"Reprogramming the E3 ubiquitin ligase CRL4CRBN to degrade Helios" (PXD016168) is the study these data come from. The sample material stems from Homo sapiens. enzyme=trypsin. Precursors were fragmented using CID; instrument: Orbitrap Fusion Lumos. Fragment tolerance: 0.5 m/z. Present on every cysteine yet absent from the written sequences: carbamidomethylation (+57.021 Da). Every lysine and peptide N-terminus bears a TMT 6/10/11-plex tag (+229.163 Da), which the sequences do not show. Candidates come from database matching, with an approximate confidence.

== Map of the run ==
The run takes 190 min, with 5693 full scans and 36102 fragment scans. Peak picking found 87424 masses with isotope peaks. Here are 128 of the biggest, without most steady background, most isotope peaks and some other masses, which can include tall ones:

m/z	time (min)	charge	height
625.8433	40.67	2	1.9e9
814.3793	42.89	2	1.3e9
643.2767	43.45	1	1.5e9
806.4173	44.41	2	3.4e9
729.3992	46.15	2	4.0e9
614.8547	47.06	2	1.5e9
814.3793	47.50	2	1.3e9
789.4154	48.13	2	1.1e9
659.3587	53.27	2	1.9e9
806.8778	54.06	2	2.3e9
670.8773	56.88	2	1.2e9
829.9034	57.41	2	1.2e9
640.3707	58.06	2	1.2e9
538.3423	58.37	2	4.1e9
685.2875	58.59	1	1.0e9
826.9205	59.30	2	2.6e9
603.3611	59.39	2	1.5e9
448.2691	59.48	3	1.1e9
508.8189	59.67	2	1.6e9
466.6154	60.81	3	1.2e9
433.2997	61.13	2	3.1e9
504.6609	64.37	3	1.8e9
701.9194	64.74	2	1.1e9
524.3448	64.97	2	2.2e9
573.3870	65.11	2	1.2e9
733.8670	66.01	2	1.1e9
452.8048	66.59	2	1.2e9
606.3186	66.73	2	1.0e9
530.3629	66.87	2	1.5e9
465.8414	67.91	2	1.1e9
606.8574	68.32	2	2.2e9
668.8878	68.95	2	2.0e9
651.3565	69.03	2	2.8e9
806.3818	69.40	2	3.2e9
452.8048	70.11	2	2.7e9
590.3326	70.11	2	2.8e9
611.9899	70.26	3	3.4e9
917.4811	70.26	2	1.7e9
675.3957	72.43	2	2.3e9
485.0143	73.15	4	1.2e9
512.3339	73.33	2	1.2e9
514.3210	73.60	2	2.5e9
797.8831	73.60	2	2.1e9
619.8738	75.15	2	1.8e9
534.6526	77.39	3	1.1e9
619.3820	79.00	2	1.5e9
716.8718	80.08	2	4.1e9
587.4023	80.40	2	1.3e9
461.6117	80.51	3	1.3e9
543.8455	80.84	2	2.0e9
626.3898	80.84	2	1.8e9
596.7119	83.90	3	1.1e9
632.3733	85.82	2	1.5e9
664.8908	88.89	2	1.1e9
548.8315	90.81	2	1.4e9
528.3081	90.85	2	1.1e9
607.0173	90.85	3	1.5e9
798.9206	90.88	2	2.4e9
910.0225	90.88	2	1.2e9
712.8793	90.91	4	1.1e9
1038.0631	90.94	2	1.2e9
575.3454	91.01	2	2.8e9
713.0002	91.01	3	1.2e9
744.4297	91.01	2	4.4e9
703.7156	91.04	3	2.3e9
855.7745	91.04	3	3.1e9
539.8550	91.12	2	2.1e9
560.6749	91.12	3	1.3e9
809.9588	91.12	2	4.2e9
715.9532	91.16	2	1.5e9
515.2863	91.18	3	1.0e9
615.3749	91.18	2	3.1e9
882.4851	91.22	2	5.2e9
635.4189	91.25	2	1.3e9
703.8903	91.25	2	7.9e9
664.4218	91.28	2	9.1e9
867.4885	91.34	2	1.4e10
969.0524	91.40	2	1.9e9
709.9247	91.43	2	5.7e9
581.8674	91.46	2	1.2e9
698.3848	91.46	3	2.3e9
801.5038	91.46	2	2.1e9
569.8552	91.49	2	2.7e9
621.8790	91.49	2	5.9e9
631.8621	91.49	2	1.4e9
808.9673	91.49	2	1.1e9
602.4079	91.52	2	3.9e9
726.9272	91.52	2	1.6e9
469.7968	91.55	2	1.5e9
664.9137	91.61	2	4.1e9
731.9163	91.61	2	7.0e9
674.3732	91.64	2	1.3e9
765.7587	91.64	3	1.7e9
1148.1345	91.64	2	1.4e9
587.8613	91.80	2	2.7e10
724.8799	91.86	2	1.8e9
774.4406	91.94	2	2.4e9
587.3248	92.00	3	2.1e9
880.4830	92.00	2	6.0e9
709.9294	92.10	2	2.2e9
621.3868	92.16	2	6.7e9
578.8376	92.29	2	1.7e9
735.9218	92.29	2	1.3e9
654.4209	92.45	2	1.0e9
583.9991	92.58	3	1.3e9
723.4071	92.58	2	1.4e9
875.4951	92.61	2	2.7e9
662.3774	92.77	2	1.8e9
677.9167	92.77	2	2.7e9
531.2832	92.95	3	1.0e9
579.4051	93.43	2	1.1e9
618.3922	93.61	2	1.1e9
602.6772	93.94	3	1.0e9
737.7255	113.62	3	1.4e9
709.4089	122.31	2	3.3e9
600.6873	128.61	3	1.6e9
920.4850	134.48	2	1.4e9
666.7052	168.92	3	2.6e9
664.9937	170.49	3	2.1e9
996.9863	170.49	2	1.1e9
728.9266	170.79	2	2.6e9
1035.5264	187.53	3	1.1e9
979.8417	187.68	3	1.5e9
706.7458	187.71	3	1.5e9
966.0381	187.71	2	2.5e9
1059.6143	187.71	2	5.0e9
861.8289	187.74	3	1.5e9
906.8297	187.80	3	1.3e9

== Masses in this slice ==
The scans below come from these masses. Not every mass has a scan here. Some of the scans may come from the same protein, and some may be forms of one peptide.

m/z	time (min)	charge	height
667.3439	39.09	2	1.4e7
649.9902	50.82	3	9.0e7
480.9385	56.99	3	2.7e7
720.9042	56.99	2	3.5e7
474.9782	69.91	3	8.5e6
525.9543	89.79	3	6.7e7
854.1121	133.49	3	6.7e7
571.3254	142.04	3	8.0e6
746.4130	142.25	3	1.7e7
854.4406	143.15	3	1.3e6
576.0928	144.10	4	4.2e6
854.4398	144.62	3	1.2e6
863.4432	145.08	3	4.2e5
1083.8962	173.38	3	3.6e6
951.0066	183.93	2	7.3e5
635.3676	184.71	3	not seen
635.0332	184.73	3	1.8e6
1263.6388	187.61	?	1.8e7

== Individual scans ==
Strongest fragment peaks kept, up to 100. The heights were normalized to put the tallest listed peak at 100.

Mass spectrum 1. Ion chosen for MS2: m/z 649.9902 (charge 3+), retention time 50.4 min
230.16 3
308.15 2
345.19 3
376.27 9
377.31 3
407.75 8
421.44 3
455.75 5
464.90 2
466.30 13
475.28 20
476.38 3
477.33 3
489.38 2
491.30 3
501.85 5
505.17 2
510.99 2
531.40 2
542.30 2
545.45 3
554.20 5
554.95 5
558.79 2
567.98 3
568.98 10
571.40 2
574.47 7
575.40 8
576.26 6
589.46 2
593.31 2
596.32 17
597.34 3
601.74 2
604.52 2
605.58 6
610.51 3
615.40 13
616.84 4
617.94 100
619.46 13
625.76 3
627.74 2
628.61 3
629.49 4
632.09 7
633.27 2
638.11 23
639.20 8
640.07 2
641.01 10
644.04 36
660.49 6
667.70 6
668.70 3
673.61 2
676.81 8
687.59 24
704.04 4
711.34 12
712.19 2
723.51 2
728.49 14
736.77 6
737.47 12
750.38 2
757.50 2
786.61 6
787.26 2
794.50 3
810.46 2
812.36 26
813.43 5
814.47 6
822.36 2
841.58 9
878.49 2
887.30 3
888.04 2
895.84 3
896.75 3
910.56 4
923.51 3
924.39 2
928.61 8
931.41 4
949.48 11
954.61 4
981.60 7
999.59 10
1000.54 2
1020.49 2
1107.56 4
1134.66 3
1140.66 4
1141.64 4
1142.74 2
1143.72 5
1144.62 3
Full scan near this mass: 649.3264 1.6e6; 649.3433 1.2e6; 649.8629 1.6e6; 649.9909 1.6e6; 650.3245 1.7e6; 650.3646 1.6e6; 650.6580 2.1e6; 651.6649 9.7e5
Peak identities: 596.32 is y4, 711.34 is y5 +D, 812.36 is y6 +T, 949.48 is y7 +H, 475.28 is y7^2, 1020.49 is y8 +A, 1107.56 is y9 +S, 407.75 is y10^3 +L, 615.40 is b3 +QQE, 728.49 is b4 +L, 841.58 is b5 +L, 928.61 is b6 +S, 999.59 is b7 +A, 568.98 is b8^2 +H, 619.46 is b9^2 +T, 676.81 is b10^2 +D, 466.30 is y7-18^2, 910.56 is b6-18, 981.60 is b7-18, 644.04 is p-18^3, 712.19 is y5+i, 813.43 is y6+i, 1000.54 is b7+i
Suggested sequence: QQELLSAHTDFCNR
Confidence in the match: firm
From: E3 ubiquitin-protein ligase ZNF598 (ZNF598, Q86UK7)

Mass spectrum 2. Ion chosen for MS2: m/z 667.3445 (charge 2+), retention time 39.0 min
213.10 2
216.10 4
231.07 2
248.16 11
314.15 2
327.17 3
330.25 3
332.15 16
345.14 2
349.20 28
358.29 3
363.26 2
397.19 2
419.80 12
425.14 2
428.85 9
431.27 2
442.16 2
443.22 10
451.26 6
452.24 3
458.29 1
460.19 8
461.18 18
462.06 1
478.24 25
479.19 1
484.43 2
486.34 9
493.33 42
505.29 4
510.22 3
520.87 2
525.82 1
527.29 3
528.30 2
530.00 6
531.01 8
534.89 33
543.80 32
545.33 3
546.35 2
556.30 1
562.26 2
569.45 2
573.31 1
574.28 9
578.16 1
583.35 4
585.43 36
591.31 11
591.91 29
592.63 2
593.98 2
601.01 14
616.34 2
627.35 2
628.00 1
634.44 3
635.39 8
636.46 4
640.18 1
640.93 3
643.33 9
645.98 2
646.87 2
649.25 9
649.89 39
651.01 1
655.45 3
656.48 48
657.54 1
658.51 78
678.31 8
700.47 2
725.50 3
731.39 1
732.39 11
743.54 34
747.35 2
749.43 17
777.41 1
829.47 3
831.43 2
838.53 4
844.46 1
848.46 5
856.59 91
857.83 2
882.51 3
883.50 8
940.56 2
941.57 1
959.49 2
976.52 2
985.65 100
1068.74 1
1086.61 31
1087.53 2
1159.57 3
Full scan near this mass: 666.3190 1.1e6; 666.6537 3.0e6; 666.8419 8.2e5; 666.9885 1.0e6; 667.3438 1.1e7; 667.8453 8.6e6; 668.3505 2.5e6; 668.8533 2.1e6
Peak identities: 248.16 is y2 +ND, 349.20 is y3 +T, 478.24 is y4 +E, 591.31 is y5 +L, 678.31 is y6 +S, 749.43 is y7 +A, 848.46 is y8 +V, 976.52 is y9 +Q, 358.29 is b1 +Q, 486.34 is b2 +Q, 585.43 is b3 +V, 656.48 is b4 +A, 743.54 is b5 +S, 856.59 is b6 +L, 985.65 is b7 +E, 1086.61 is b8 +T, 231.07 is y2-17, 332.15 is y3-17, 460.19 is y4-18, 461.18 is y4-17, 574.28 is y5-17, 732.39 is y7-17, 725.50 is b5-18, 838.53 is b6-18, 330.25 is a1, 658.51 is p-18^2, 462.06 is y4-17+i, 479.19 is y4+i, 657.54 is b4+i, 1087.53 is b8+i
Suggested sequence: QQVASLETND
Confidence in the match: firm
From: NudC domain-containing protein 1 (NUDCD1, Q96RS6)

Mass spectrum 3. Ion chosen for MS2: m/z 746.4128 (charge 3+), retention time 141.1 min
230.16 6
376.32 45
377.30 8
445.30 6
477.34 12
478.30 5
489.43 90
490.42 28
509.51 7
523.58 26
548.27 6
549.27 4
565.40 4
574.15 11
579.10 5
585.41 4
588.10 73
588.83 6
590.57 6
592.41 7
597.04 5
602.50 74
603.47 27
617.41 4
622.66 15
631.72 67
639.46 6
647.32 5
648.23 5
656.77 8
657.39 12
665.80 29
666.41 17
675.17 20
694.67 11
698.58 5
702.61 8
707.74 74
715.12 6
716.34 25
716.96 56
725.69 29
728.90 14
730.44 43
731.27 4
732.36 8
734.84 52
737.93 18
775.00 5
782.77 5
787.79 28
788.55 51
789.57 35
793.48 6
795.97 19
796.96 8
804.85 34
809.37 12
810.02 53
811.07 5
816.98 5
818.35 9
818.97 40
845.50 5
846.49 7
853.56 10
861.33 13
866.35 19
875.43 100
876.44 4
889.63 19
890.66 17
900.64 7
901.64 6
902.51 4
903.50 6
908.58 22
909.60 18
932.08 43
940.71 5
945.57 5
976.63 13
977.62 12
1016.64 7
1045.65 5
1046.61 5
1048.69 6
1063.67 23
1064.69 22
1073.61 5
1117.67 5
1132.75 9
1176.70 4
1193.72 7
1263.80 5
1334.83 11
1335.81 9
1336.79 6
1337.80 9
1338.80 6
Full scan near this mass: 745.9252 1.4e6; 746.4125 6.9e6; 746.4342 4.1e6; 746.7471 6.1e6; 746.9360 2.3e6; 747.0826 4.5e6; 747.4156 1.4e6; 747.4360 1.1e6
Peak identities: 376.32 is y1 +K, 489.43 is y2 +I, 602.50 is y3 +I, 788.55 is y4 +W, 889.63 is y5 +T, 445.30 is y5^2, 976.63 is y6 +S, 1063.67 is y7 +S, 597.04 is y8^2 +E, 793.48 is b5, 908.58 is b6 +D, 1045.65 is b7 +H, 588.10 is b8^2 +E, 631.72 is b9^2 +S, 675.17 is b10^2 +S, 725.69 is b11^2 +T, 818.35 is b12^2 +W, 875.43 is b13^2 +I, 585.41 is y3-17, 565.40 is a3, 523.58 is b7^2 or y7-18^2, 665.80 is y9^2 or b10-18^2, 377.30 is y1+i, 490.42 is y2+i, 603.47 is y3+i
Suggested sequence: LYSSIDHESSTWIIK
Confidence in the match: firm
From: NudC domain-containing protein 1 (NUDCD1, Q96RS6)

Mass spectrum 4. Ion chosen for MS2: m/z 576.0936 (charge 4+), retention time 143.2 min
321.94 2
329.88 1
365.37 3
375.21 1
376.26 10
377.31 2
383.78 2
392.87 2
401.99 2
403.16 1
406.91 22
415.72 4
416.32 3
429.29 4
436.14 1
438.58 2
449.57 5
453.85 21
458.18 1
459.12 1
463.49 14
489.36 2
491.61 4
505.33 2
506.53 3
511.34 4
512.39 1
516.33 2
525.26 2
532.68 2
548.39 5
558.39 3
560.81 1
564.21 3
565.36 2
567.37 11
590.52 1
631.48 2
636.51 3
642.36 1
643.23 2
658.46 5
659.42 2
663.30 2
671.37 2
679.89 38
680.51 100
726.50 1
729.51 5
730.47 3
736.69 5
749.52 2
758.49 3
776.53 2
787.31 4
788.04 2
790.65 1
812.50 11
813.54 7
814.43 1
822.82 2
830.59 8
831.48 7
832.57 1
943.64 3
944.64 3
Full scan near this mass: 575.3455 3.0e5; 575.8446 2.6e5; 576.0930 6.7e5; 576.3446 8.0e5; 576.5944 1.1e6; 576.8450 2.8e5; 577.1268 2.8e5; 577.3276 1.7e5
Peak identities: 376.26 is y1 +K, 679.89 is y9^2, 453.85 is y9^3, 736.69 is y10^2 +I, 511.34 is b3 +LPA, 658.46 is b4 +F, 729.51 is b5 +A, 943.64 is b7 +TI, 812.50 is b6-18, 463.49 is b7-18^2, 377.31 is y1+i, 512.39 is b3+i, 659.42 is b4+i, 730.47 is b5+i, 813.54 is b6-18+i, 944.64 is b7+i
Suggested sequence: LPAFATIPIHQLQHEK
Confidence in the match: firm
From: E3 ubiquitin-protein ligase ZNF598 (ZNF598, Q86UK7)

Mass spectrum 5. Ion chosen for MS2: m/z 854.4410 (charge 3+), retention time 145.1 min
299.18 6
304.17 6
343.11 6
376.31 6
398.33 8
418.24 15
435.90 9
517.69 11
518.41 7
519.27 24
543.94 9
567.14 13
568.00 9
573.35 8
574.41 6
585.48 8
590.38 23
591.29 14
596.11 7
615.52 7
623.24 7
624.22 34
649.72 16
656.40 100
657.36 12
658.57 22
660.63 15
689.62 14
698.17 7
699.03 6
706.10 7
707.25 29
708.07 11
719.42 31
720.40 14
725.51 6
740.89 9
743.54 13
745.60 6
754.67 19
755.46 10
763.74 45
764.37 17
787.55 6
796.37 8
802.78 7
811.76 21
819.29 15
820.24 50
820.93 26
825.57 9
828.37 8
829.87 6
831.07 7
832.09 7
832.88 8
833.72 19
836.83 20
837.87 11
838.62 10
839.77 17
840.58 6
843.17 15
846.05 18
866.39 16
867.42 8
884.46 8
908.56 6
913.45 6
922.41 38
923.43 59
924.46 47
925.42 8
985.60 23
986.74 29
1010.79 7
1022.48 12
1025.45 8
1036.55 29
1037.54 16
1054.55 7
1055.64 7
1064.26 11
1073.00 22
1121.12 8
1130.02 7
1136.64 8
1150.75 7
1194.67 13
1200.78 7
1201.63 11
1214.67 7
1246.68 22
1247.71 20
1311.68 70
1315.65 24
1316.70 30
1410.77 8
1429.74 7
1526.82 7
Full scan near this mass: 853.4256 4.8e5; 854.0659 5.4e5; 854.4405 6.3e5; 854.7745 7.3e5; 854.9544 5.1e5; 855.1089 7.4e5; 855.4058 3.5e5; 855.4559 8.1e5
Against scan 2, this peptide measures about 1227.63 Da heavier. The peaks in common include scan 2's b3, b4, b5 and b7.
Peak identities: 304.17 is y2 +ER, 418.24 is y3 +N, 519.27 is y4 +T, 590.38 is y5 +A, 719.42 is y6 +Q(deam), 866.39 is y7 +F, 923.43 is y8 +G, 1036.55 is y9 +L, 1246.68 is y11 +PI, 624.22 is y11^2, 585.48 is b3 +QQV, 656.40 is b4 +A, 743.54 is b5 +S, 985.60 is b7 +LE, 1200.78 is b9 +TN, 1315.65 is b10 +D, 658.57 is b10^2, 707.25 is b11^2 +P, 763.74 is b12^2 +I, 820.24 is b13^2 +L, 922.41 is b15^2 +GF, 986.74 is b16^2 +Q(deam), 573.35 is y5-17, 725.51 is b5-18, 838.62 is b6-18, 754.67 is b12-18^2, 657.36 is b4+i, 720.40 is y6+i, 867.42 is y7+i, 1037.54 is y9+i, 1247.71 is y11+i
Suggested sequence: QQVASLETNDPILGFQ(deam)ATNER
Confidence in the match: good
From: NudC domain-containing protein 1 (NUDCD1, Q96RS6)

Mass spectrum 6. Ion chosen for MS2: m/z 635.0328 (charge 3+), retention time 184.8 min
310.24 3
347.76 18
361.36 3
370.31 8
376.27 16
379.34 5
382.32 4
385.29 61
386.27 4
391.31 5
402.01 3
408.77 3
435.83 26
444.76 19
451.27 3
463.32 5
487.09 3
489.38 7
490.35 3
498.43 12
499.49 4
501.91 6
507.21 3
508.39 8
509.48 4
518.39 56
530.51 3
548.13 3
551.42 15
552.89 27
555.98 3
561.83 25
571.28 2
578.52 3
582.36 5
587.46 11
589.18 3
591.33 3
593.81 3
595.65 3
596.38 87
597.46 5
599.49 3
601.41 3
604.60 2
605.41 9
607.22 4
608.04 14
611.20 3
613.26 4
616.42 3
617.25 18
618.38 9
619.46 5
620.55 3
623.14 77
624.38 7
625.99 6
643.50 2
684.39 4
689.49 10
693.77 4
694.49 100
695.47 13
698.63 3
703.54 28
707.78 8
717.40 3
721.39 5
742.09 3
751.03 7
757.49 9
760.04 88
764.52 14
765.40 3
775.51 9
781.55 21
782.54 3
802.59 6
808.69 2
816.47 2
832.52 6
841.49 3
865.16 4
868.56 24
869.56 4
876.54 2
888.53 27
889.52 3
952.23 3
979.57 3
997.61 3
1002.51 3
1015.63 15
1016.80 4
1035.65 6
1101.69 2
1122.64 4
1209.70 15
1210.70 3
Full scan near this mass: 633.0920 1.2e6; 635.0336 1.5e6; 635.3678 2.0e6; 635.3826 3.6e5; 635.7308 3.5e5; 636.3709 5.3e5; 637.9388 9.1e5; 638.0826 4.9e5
Peak identities: 385.29 is y3 +PIR, 498.43 is y4 +I, 694.49 is y6 +PV, 347.76 is y6^2, 781.55 is y7 +S, 868.56 is y8 +S, 1015.63 is y9 +F, 508.39 is y9^2, 601.41 is b4, 775.51 is b6 +SS, 888.53 is b7 +L, 444.76 is b7^2, 1035.65 is b8 +F, 518.39 is b8^2, 1122.64 is b9 +S, 561.83 is b9^2, 1209.70 is b10 +S, 605.41 is b10^2, 703.54 is b12^2 +PV, 760.04 is b13^2 +I, 764.52 is y7-17, 552.89 is b9-18^2, 596.38 is b10-18^2, 386.27 is y3+i, 499.49 is y4+i, 695.47 is y6+i, 782.54 is y7+i, 869.56 is y8+i, 889.52 is b7+i, 1016.80 is y9+i, 1210.70 is b10+i
Suggested sequence: SGLNSSLFSSPVIPIR
Confidence in the match: firm
From: Zinc finger protein 180 (ZNF180, Q9UJW8)

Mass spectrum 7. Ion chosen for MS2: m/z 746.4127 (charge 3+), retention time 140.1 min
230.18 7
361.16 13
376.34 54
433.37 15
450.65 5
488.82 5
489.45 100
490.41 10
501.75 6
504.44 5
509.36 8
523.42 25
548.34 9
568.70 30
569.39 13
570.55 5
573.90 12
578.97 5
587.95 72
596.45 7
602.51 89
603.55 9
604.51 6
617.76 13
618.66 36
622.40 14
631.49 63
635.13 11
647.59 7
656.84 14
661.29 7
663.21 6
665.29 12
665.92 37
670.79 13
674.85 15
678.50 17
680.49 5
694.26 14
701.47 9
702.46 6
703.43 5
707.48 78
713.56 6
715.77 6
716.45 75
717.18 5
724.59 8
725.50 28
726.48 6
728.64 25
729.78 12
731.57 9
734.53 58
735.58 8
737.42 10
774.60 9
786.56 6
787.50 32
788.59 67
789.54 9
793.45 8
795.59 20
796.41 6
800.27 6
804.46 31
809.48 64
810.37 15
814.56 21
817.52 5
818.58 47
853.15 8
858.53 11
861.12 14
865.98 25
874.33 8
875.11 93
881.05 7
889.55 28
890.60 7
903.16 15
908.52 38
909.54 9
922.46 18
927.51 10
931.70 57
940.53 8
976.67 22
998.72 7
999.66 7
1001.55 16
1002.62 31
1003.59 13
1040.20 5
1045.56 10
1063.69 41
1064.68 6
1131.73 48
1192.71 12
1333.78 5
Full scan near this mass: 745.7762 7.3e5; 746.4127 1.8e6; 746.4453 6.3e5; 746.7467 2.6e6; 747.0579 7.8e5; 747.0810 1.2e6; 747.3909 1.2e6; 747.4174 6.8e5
Same precursor as scan 3. Shared peaks include that scan's b13^2, y1, y2, y3, y4, y5, y6 and y7.
Peak identities: 376.34 is y1 +K, 489.45 is y2 +I, 602.51 is y3 +I, 788.59 is y4 +W, 889.55 is y5 +T, 976.67 is y6 +S, 488.82 is y6^2, 1063.69 is y7 +S, 1192.71 is y8 +E, 665.29 is y9^2 +H, 680.49 is b4, 793.45 is b5 +I, 908.52 is b6 +D, 1045.56 is b7 +H, 587.95 is b8^2 +E, 631.49 is b9^2 +S, 674.85 is b10^2 +S, 725.50 is b11^2 +T, 818.58 is b12^2 +W, 875.11 is b13^2 +I, 931.70 is b14^2 +I, 578.97 is b8-18^2, 622.40 is b9-18^2, 716.45 is b11-18^2, 809.48 is b12-18^2, 523.42 is b7^2 or y7-18^2, 490.41 is y2+i, 603.55 is y3+i, 789.54 is y4+i, 909.54 is b6+i, 1064.68 is y7+i
Suggested sequence: LYSSIDHESSTWIIK
Confidence in the match: firm
From: NudC domain-containing protein 1 (NUDCD1, Q96RS6)

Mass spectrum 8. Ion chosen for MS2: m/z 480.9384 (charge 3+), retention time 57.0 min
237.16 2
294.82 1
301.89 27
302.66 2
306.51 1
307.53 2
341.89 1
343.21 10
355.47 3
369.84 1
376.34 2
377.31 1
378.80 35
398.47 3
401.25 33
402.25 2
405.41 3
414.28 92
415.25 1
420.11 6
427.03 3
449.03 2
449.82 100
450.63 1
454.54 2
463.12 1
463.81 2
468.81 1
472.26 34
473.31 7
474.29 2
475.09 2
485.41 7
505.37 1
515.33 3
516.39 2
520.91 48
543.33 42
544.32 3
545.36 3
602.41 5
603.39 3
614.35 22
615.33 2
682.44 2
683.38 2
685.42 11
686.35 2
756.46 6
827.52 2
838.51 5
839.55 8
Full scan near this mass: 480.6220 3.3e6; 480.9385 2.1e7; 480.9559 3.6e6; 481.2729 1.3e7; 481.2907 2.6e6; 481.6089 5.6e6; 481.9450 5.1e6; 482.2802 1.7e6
Peak identities: 401.25 is y3 +PER, 472.26 is y4 +A, 543.33 is y5 +A, 343.21 is y7^2 +AA, 449.82 is b8^2, 520.91 is b10^2 +AA, 378.80 is y8^2 or b6^2, 414.28 is y9^2 or b7^2, 614.35 is y6 or b4, 685.42 is y7 or b5, 402.25 is y3+i, 473.31 is y4+i, 544.32 is y5+i
Suggested sequence: AALEAAAAAAPER
Confidence in the match: firm
From: E3 ubiquitin-protein ligase ZNF598 (ZNF598, Q86UK7)

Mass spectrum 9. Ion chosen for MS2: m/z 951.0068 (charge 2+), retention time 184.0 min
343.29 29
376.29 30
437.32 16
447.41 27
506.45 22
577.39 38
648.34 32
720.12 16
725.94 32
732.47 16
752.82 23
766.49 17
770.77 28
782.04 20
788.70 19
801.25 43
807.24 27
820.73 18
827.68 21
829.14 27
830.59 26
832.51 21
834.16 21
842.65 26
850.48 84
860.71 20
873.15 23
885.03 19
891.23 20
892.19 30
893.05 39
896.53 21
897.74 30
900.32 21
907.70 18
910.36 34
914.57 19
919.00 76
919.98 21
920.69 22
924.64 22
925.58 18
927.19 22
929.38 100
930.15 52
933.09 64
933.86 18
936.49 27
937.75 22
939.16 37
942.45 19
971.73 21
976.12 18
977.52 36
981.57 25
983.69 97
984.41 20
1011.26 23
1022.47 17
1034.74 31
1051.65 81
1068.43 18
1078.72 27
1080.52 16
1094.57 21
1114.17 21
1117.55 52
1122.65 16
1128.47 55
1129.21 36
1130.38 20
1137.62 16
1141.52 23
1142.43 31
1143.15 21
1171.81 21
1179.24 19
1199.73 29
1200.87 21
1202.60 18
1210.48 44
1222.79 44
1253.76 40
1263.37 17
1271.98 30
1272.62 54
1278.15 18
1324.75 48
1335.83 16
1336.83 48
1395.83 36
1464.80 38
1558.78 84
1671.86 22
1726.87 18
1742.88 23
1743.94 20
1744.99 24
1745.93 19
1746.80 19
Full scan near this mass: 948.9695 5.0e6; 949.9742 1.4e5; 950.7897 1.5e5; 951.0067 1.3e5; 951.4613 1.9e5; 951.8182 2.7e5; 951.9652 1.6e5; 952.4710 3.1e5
Peak identities: 437.32 is y3 +YVR, 920.69 is y7, 1051.65 is y8 +M, 1253.76 is y10 +SD, 1324.75 is y11 +A, 1395.83 is y12 +A, 1558.78 is y13 +Y, 343.29 is b1 +L, 506.45 is b2 +Y, 577.39 is b3 +A, 648.34 is b4 +A, 850.48 is b6 +SD, 981.57 is b7 +M, 1094.57 is b8 +L, 1222.79 is b9 +Q, 1335.83 is b10 +L, 1464.80 is b11 +E, 1726.87 is b13 +YV, 832.51 is b6-18
Suggested sequence: LYAASDMLQLEYVR
Confidence in the match: firm
From: Kelch repeat and BTB domain-containing protein 6 (KBTBD6, Q86V97) (or a close relative)

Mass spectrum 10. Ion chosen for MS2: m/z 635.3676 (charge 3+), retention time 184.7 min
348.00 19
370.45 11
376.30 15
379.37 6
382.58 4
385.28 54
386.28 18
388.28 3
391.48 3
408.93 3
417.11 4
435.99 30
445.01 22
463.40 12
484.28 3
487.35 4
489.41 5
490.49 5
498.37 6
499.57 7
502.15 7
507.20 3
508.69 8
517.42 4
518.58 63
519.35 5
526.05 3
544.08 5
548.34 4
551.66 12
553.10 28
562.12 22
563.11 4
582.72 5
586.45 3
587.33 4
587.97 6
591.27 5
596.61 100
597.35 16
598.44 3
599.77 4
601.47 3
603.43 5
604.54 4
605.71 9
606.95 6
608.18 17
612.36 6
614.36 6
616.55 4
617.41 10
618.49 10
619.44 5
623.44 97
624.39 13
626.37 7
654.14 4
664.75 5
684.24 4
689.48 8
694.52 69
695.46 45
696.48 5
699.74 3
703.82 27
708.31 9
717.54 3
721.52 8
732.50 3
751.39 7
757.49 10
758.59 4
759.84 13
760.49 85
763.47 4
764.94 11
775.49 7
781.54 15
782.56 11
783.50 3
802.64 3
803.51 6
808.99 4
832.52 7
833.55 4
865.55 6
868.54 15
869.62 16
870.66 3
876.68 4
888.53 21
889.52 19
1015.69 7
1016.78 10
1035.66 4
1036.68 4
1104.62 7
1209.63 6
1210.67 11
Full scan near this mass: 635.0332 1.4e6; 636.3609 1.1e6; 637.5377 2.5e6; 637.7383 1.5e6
Peak identities: 385.28 is y3 +PIR, 498.37 is y4 +I, 597.35 is y5 +V, 694.52 is y6 +P, 348.00 is y6^2, 781.54 is y7 +S, 868.54 is y8 +S, 1015.69 is y9 +F, 508.69 is y9^2, 487.35 is b3 +SGL, 601.47 is b4 +N, 775.49 is b6 +SS, 888.53 is b7 +L, 1035.66 is b8 +F, 518.58 is b8^2, 562.12 is b9^2 +S, 1209.63 is b10 +S, 605.71 is b10^2, 703.82 is b12^2 +PV, 759.84 is b13^2 +I, 763.47 is y7-18, 1104.62 is b9-18, 596.61 is b10-18^2, 386.28 is y3+i, 598.44 is y5+i
Suggested sequence: SGLNSSLFSSPVIPIR at M+1
Confidence in the match: firm
From: Zinc finger protein 180 (ZNF180, Q9UJW8)

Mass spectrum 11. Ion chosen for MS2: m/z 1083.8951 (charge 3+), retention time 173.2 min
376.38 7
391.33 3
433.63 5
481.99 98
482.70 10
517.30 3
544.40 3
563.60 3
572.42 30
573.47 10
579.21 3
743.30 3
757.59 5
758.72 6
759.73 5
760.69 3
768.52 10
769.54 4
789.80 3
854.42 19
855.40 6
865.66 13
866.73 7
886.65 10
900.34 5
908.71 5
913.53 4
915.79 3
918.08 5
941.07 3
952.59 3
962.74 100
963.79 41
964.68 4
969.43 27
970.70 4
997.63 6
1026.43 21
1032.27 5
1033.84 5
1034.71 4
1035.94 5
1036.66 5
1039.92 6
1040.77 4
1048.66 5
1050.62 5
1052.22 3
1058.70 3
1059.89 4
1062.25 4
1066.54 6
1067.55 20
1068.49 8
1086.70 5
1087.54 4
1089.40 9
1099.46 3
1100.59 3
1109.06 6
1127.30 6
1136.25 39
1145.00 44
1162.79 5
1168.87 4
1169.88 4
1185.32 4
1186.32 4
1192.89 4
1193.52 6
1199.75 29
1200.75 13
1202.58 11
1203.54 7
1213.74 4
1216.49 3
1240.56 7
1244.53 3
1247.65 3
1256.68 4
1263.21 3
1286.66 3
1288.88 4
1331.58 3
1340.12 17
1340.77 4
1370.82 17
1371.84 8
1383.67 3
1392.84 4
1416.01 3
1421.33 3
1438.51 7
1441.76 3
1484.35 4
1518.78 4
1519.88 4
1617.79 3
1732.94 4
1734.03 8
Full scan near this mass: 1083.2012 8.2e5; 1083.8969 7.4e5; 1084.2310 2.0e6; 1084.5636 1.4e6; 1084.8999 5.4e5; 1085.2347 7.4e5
Peak identities: 376.38 is y1 +K, 572.42 is y3 +PV, 768.52 is y5 +PV, 865.66 is y6 +P, 962.74 is y7 +P, 481.99 is y7^2, 1033.84 is y8 +A, 1162.79 is y9 +E, 997.63 is y16^2, 1026.43 is y17^2 +G, 544.40 is b3 +QSV, 757.59 is b5 +NV, 886.65 is b6 +E, 1086.70 is b8 +SI, 1199.75 is b9 +L, 1256.68 is b10 +G, 1370.82 is b11 +N, 1617.79 is b13 +SC, 1732.94 is b14 +D, 1109.06 is b18^2, 1145.00 is b19^2 +A, 1340.12 is b23^2, 573.47 is y3+i, 769.54 is y5+i, 866.73 is y6+i, 963.79 is y7+i, 1200.75 is b9+i, 1371.84 is b11+i
Suggested sequence: QSVNVESILGNSCDPEEEAPPPVPVK
Confidence in the match: firm
From: Phosphoprotein associated with glycosphingolipid-enriched microdomains 1 (PAG1, Q9NWQ8)

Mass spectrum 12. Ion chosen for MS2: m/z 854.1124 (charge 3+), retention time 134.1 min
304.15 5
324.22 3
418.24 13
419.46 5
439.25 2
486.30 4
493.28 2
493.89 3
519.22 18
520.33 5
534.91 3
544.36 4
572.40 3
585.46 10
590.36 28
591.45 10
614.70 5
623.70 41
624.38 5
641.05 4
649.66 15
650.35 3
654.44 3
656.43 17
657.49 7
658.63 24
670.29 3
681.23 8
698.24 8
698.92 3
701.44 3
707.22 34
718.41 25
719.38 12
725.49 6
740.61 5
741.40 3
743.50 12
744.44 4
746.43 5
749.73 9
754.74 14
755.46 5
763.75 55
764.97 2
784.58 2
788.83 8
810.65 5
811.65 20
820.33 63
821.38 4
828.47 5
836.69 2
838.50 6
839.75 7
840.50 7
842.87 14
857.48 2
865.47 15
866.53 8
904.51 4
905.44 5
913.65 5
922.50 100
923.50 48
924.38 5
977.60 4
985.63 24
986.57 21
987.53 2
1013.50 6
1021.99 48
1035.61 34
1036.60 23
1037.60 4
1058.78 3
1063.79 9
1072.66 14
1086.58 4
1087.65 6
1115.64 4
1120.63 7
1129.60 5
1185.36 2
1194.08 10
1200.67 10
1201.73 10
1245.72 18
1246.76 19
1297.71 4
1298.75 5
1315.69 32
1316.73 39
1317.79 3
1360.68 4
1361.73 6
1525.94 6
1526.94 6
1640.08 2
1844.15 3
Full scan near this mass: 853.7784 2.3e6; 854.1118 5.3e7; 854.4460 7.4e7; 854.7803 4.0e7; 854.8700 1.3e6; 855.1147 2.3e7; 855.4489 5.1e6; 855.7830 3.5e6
Relative to scan 5, this peptide measures about 0.99 Da lighter. Recurring here: that scan's b10^2, b11^2, b12^2, b13^2, y2, y3, y4 and y5.
Peak identities: 304.15 is y2 +ER, 418.24 is y3 +N, 519.22 is y4 +T, 590.36 is y5 +A, 718.41 is y6 +Q, 865.47 is y7 +F, 922.50 is y8 +G, 1035.61 is y9 +L, 1245.72 is y11 +PI, 623.70 is y11^2, 1360.68 is y12 +D, 486.30 is b2 +QQ, 585.46 is b3 +V, 656.43 is b4 +A, 743.50 is b5 +S, 985.63 is b7 +LE, 1086.58 is b8 +T, 1200.67 is b9 +N, 1315.69 is b10 +D, 658.63 is b10^2, 707.22 is b11^2 +P, 1525.94 is b12 +I, 763.75 is b12^2, 820.33 is b13^2 +L, 1021.99 is b17^2, 1194.08 is b20^2 +TNE, 572.40 is y5-18, 701.44 is y6-17, 904.51 is y8-18, 905.44 is y8-17, 725.49 is b5-18, 838.50 is b6-18, 1297.71 is b10-18, 649.66 is b10-18^2, 754.74 is b12-18^2, 520.33 is y4+i, 591.45 is y5+i, 657.49 is b4+i, 719.38 is y6+i, 744.44 is b5+i, 866.53 is y7+i, 923.50 is y8+i, 1036.60 is y9+i, 1526.94 is b12+i
Suggested sequence: QQVASLETNDPILGFQATNER
Confidence in the match: firm
From: NudC domain-containing protein 1 (NUDCD1, Q96RS6)

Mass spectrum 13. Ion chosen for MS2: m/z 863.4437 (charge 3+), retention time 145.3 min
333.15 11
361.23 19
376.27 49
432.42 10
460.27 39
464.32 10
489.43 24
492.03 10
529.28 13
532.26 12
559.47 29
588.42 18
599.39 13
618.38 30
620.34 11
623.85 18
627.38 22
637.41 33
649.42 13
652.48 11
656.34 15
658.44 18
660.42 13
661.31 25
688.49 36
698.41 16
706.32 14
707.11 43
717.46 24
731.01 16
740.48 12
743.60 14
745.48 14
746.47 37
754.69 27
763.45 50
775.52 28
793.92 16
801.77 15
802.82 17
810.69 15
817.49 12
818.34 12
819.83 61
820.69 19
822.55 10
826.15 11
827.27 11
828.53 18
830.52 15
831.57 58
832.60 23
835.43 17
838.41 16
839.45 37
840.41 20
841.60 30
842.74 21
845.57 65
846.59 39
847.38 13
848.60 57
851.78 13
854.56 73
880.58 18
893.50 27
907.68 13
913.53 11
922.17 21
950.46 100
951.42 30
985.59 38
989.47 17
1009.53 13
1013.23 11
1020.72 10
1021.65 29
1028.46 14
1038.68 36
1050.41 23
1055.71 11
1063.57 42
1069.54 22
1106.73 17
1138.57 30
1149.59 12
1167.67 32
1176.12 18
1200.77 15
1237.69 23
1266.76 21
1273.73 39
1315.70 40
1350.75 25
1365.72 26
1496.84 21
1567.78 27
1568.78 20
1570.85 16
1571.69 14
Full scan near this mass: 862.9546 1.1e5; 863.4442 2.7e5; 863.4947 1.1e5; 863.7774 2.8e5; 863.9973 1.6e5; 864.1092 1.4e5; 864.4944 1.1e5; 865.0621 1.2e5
Compared with scan 12, this peptide measures about 27.99 Da heavier. The peaks in common include scan 12's b7, b9, b10, b10^2, b11^2, b12^2, b13^2 and b17^2. Moved by the same mass: that scan's y5 to 618.38, y6 to 746.47, y7 to 893.50, y8 to 950.46, y9 to 1063.57.
Peak identities: 618.38 is y5, 746.47 is y6 +Q, 893.50 is y7 +F, 950.46 is y8 +G, 1063.57 is y9 +L, 1273.73 is y11 +PI, 637.41 is y11^2, 985.59 is b7, 1200.77 is b9 +TN, 1315.70 is b10 +D, 658.44 is b10^2, 707.11 is b11^2 +P, 763.45 is b12^2 +I, 819.83 is b13^2 +L, 848.60 is b14^2 +G, 922.17 is b15^2 +F, 1021.65 is b17^2 +QA, 529.28 is y4-18, 649.42 is b10-18^2, 828.53 is a6, 839.45 is b14-18^2 or b6-17, 951.42 is y8+i
Suggested sequence: QQVASLETNDPILGFQAT(fo)NER
Confidence in the match: good
From: NudC domain-containing protein 1 (NUDCD1, Q96RS6)

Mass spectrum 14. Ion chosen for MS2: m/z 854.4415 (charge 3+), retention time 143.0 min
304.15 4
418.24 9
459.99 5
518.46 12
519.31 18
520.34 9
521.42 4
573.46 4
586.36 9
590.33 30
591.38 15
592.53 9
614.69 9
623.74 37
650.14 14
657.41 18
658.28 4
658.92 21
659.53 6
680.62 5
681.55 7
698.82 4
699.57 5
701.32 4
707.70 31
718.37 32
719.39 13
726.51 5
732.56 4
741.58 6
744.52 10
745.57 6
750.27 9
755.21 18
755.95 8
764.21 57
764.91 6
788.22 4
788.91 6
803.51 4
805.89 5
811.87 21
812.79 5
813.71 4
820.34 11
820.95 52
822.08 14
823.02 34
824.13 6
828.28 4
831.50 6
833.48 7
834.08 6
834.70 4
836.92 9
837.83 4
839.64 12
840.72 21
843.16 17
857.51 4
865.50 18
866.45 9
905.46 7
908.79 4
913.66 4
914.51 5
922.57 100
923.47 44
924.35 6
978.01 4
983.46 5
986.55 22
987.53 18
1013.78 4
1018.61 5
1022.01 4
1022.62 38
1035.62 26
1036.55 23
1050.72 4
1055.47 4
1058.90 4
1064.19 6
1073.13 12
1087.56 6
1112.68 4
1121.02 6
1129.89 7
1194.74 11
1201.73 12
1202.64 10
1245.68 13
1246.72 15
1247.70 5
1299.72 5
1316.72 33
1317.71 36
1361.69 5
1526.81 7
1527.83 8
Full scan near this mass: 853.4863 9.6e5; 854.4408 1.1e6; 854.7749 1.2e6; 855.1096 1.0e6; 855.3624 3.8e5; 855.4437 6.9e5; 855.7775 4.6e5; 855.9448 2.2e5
Same precursor as scan 5, but 2 min earlier. A modification may sit on another residue here, which would move the fragments between the two sites. Recurring here: scan 5's b11^2, b12^2, b13^2, y2, y3, y4, y5 and y11^2.
Peak identities: 304.15 is y2 +ER, 418.24 is y3 +N, 519.31 is y4 +T, 590.33 is y5 +A, 718.37 is y6 +Q, 865.50 is y7 +F, 1035.62 is y9 +LG, 518.46 is y9^2, 1245.68 is y11 +PI, 623.74 is y11^2, 586.36 is b3 +Q(deam)QV, 657.41 is b4 +A, 744.52 is b5 +S, 857.51 is b6 +L, 986.55 is b7 +E, 1087.56 is b8 +T, 1201.73 is b9 +N, 1316.72 is b10 +D, 658.92 is b10^2, 707.70 is b11^2 +P, 1526.81 is b12 +I, 764.21 is b12^2, 820.34 is b13^2 +L, 701.32 is y6-17, 905.46 is y8-17, 1018.61 is y9-17, 726.51 is b5-18, 1299.72 is b10-17, 650.14 is b10-18^2, 755.21 is b12-18^2, 922.57 is y8 or b15^2, 591.38 is y5+i, 658.28 is b4+i, 719.39 is y6+i, 745.57 is b5+i, 866.45 is y7+i, 1202.64 is b9+i, 1527.83 is b12+i
Suggested sequence: Q(deam)QVASLETNDPILGFQATNER
Confidence in the match: fair
Alternative assignments: QQ(deam)VASLETNDPILGFQATNER - speculative
Too few site-determining ions to place the modification firmly.
From: NudC domain-containing protein 1 (NUDCD1, Q96RS6)

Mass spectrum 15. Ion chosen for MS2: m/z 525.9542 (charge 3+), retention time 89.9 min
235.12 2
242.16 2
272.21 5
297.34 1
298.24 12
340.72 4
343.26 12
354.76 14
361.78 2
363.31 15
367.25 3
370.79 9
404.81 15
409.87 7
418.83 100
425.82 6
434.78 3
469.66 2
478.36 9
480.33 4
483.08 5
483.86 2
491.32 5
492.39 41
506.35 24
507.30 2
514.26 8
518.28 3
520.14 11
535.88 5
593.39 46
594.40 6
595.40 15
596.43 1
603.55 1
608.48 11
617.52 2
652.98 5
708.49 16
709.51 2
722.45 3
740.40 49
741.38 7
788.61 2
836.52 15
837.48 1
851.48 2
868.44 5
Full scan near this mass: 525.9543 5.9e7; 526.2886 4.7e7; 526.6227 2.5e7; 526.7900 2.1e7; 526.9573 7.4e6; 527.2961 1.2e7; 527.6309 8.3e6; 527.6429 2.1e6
Peak identities: 272.21 is y2 +PR, 343.26 is y3 +A, 506.35 is y4 +Y, 593.39 is y5 +S, 740.40 is y6 +F, 370.79 is y6^2, 868.44 is y7 +Q, 434.78 is y7^2, 491.32 is y8^2 +L, 367.25 is b1 +H, 480.33 is b2 +I, 595.40 is b3 +D, 298.24 is b3^2, 708.49 is b4 +L, 354.76 is b4^2, 836.52 is b5 +Q, 418.83 is b5^2, 492.39 is b6^2 +F, 535.88 is b7^2 +S, 652.98 is b9^2 +YA, 722.45 is y6-18, 851.48 is y7-17, 425.82 is y7-18^2, 409.87 is b5-18^2, 608.48 is b8-18^2, 520.14 is p-18^3, 507.30 is y4+i, 594.40 is y5+i, 596.43 is b3+i, 709.51 is b4+i, 741.38 is y6+i, 837.48 is b5+i
Suggested sequence: HIDLQFSYAPR
Confidence in the match: firm
From: E3 ubiquitin-protein ligase ZNF598 (ZNF598, Q86UK7)

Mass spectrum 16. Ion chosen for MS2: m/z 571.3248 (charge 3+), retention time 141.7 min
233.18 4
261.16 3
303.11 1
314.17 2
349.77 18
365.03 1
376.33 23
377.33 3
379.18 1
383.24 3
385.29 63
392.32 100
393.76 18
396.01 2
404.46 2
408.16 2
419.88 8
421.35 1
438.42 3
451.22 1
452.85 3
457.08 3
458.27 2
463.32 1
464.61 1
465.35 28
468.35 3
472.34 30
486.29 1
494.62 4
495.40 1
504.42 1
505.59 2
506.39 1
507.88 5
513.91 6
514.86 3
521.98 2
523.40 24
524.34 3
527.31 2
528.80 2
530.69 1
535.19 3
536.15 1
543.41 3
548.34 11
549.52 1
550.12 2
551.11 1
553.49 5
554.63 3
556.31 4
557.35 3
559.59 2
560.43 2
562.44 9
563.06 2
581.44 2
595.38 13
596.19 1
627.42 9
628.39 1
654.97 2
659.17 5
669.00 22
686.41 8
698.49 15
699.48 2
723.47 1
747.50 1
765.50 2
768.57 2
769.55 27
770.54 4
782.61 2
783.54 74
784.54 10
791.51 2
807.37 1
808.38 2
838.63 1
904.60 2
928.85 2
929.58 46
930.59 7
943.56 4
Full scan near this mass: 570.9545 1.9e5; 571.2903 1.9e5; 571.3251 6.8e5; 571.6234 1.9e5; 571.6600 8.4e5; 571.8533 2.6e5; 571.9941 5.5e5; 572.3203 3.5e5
Peak identities: 376.33 is y1 +K, 523.40 is y2 +F, 686.41 is y3 +Y, 783.54 is y4 +P, 392.32 is y4^2, 943.56 is y5 +C, 472.34 is y5^2, 507.88 is y6^2 +A, 543.41 is y7^2 +A, 556.31 is b3 +NVL, 627.42 is b4 +A, 698.49 is b5 +A, 349.77 is b5^2, 769.55 is b6 +A, 385.29 is b6^2, 929.58 is b7 +C, 465.35 is b7^2, 513.91 is b8^2 +P, 595.38 is b9^2 +Y, 669.00 is b10^2 +F, 377.33 is y1+i, 524.34 is y2+i, 628.39 is b4+i, 699.48 is b5+i, 770.54 is b6+i, 784.54 is y4+i, 930.59 is b7+i
Suggested sequence: NVLAAACPYFK
Confidence in the match: firm
From: Kelch repeat and BTB domain-containing protein 6 (KBTBD6, Q86V97) (or a close relative)

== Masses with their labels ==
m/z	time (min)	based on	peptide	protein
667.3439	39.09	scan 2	QQVASLETND	NUDCD1
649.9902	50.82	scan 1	QQELLSAHTDFCNR	ZNF598
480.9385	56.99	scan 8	AALEAAAAAAPER	ZNF598
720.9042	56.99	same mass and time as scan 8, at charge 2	AALEAAAAAAPER	ZNF598
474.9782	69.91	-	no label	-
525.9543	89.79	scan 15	HIDLQFSYAPR	ZNF598
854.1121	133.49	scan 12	QQVASLETNDPILGFQATNER	NUDCD1
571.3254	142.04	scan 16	NVLAAACPYFK	KBTBD6 (or a close relative)
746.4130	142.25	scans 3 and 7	LYSSIDHESSTWIIK	NUDCD1
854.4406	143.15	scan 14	Q(deam)QVASLETNDPILGFQATNER (site uncertain)	NUDCD1
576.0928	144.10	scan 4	LPAFATIPIHQLQHEK	ZNF598
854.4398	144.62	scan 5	QQVASLETNDPILGFQ(deam)ATNER	NUDCD1
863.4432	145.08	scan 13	QQVASLETNDPILGFQAT(fo)NER	NUDCD1
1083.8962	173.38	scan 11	QSVNVESILGNSCDPEEEAPPPVPVK	PAG1
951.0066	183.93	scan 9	LYAASDMLQLEYVR	KBTBD6 (or a close relative)
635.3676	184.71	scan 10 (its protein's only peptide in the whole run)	SGLNSSLFSSPVIPIR at M+1	ZNF180 (rests on one peptide)
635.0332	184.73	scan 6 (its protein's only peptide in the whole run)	SGLNSSLFSSPVIPIR	ZNF180 (rests on one peptide)
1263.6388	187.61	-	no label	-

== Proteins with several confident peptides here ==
- Scans 1, 4, 8 and 15: 4 peptides of E3 ubiquitin-protein ligase ZNF598 (ZNF598, Q86UK7). These scans cover residues 12-24, 81-96, 282-292 and 824-837 of its 904 residues.
- Scans 2, 3, 5, 7, 12, 13 and 14: 3 peptides of NudC domain-containing protein 1 (NUDCD1, Q96RS6). These scans cover residues 325-339 and 545-565 of its 583 residues.
- Scans 9 and 16: 2 peptides of Kelch repeat and BTB domain-containing protein 6 (KBTBD6, Q86V97). These scans cover residues 87-97 and 144-157 of its 674 residues. Each could also come from a close relative.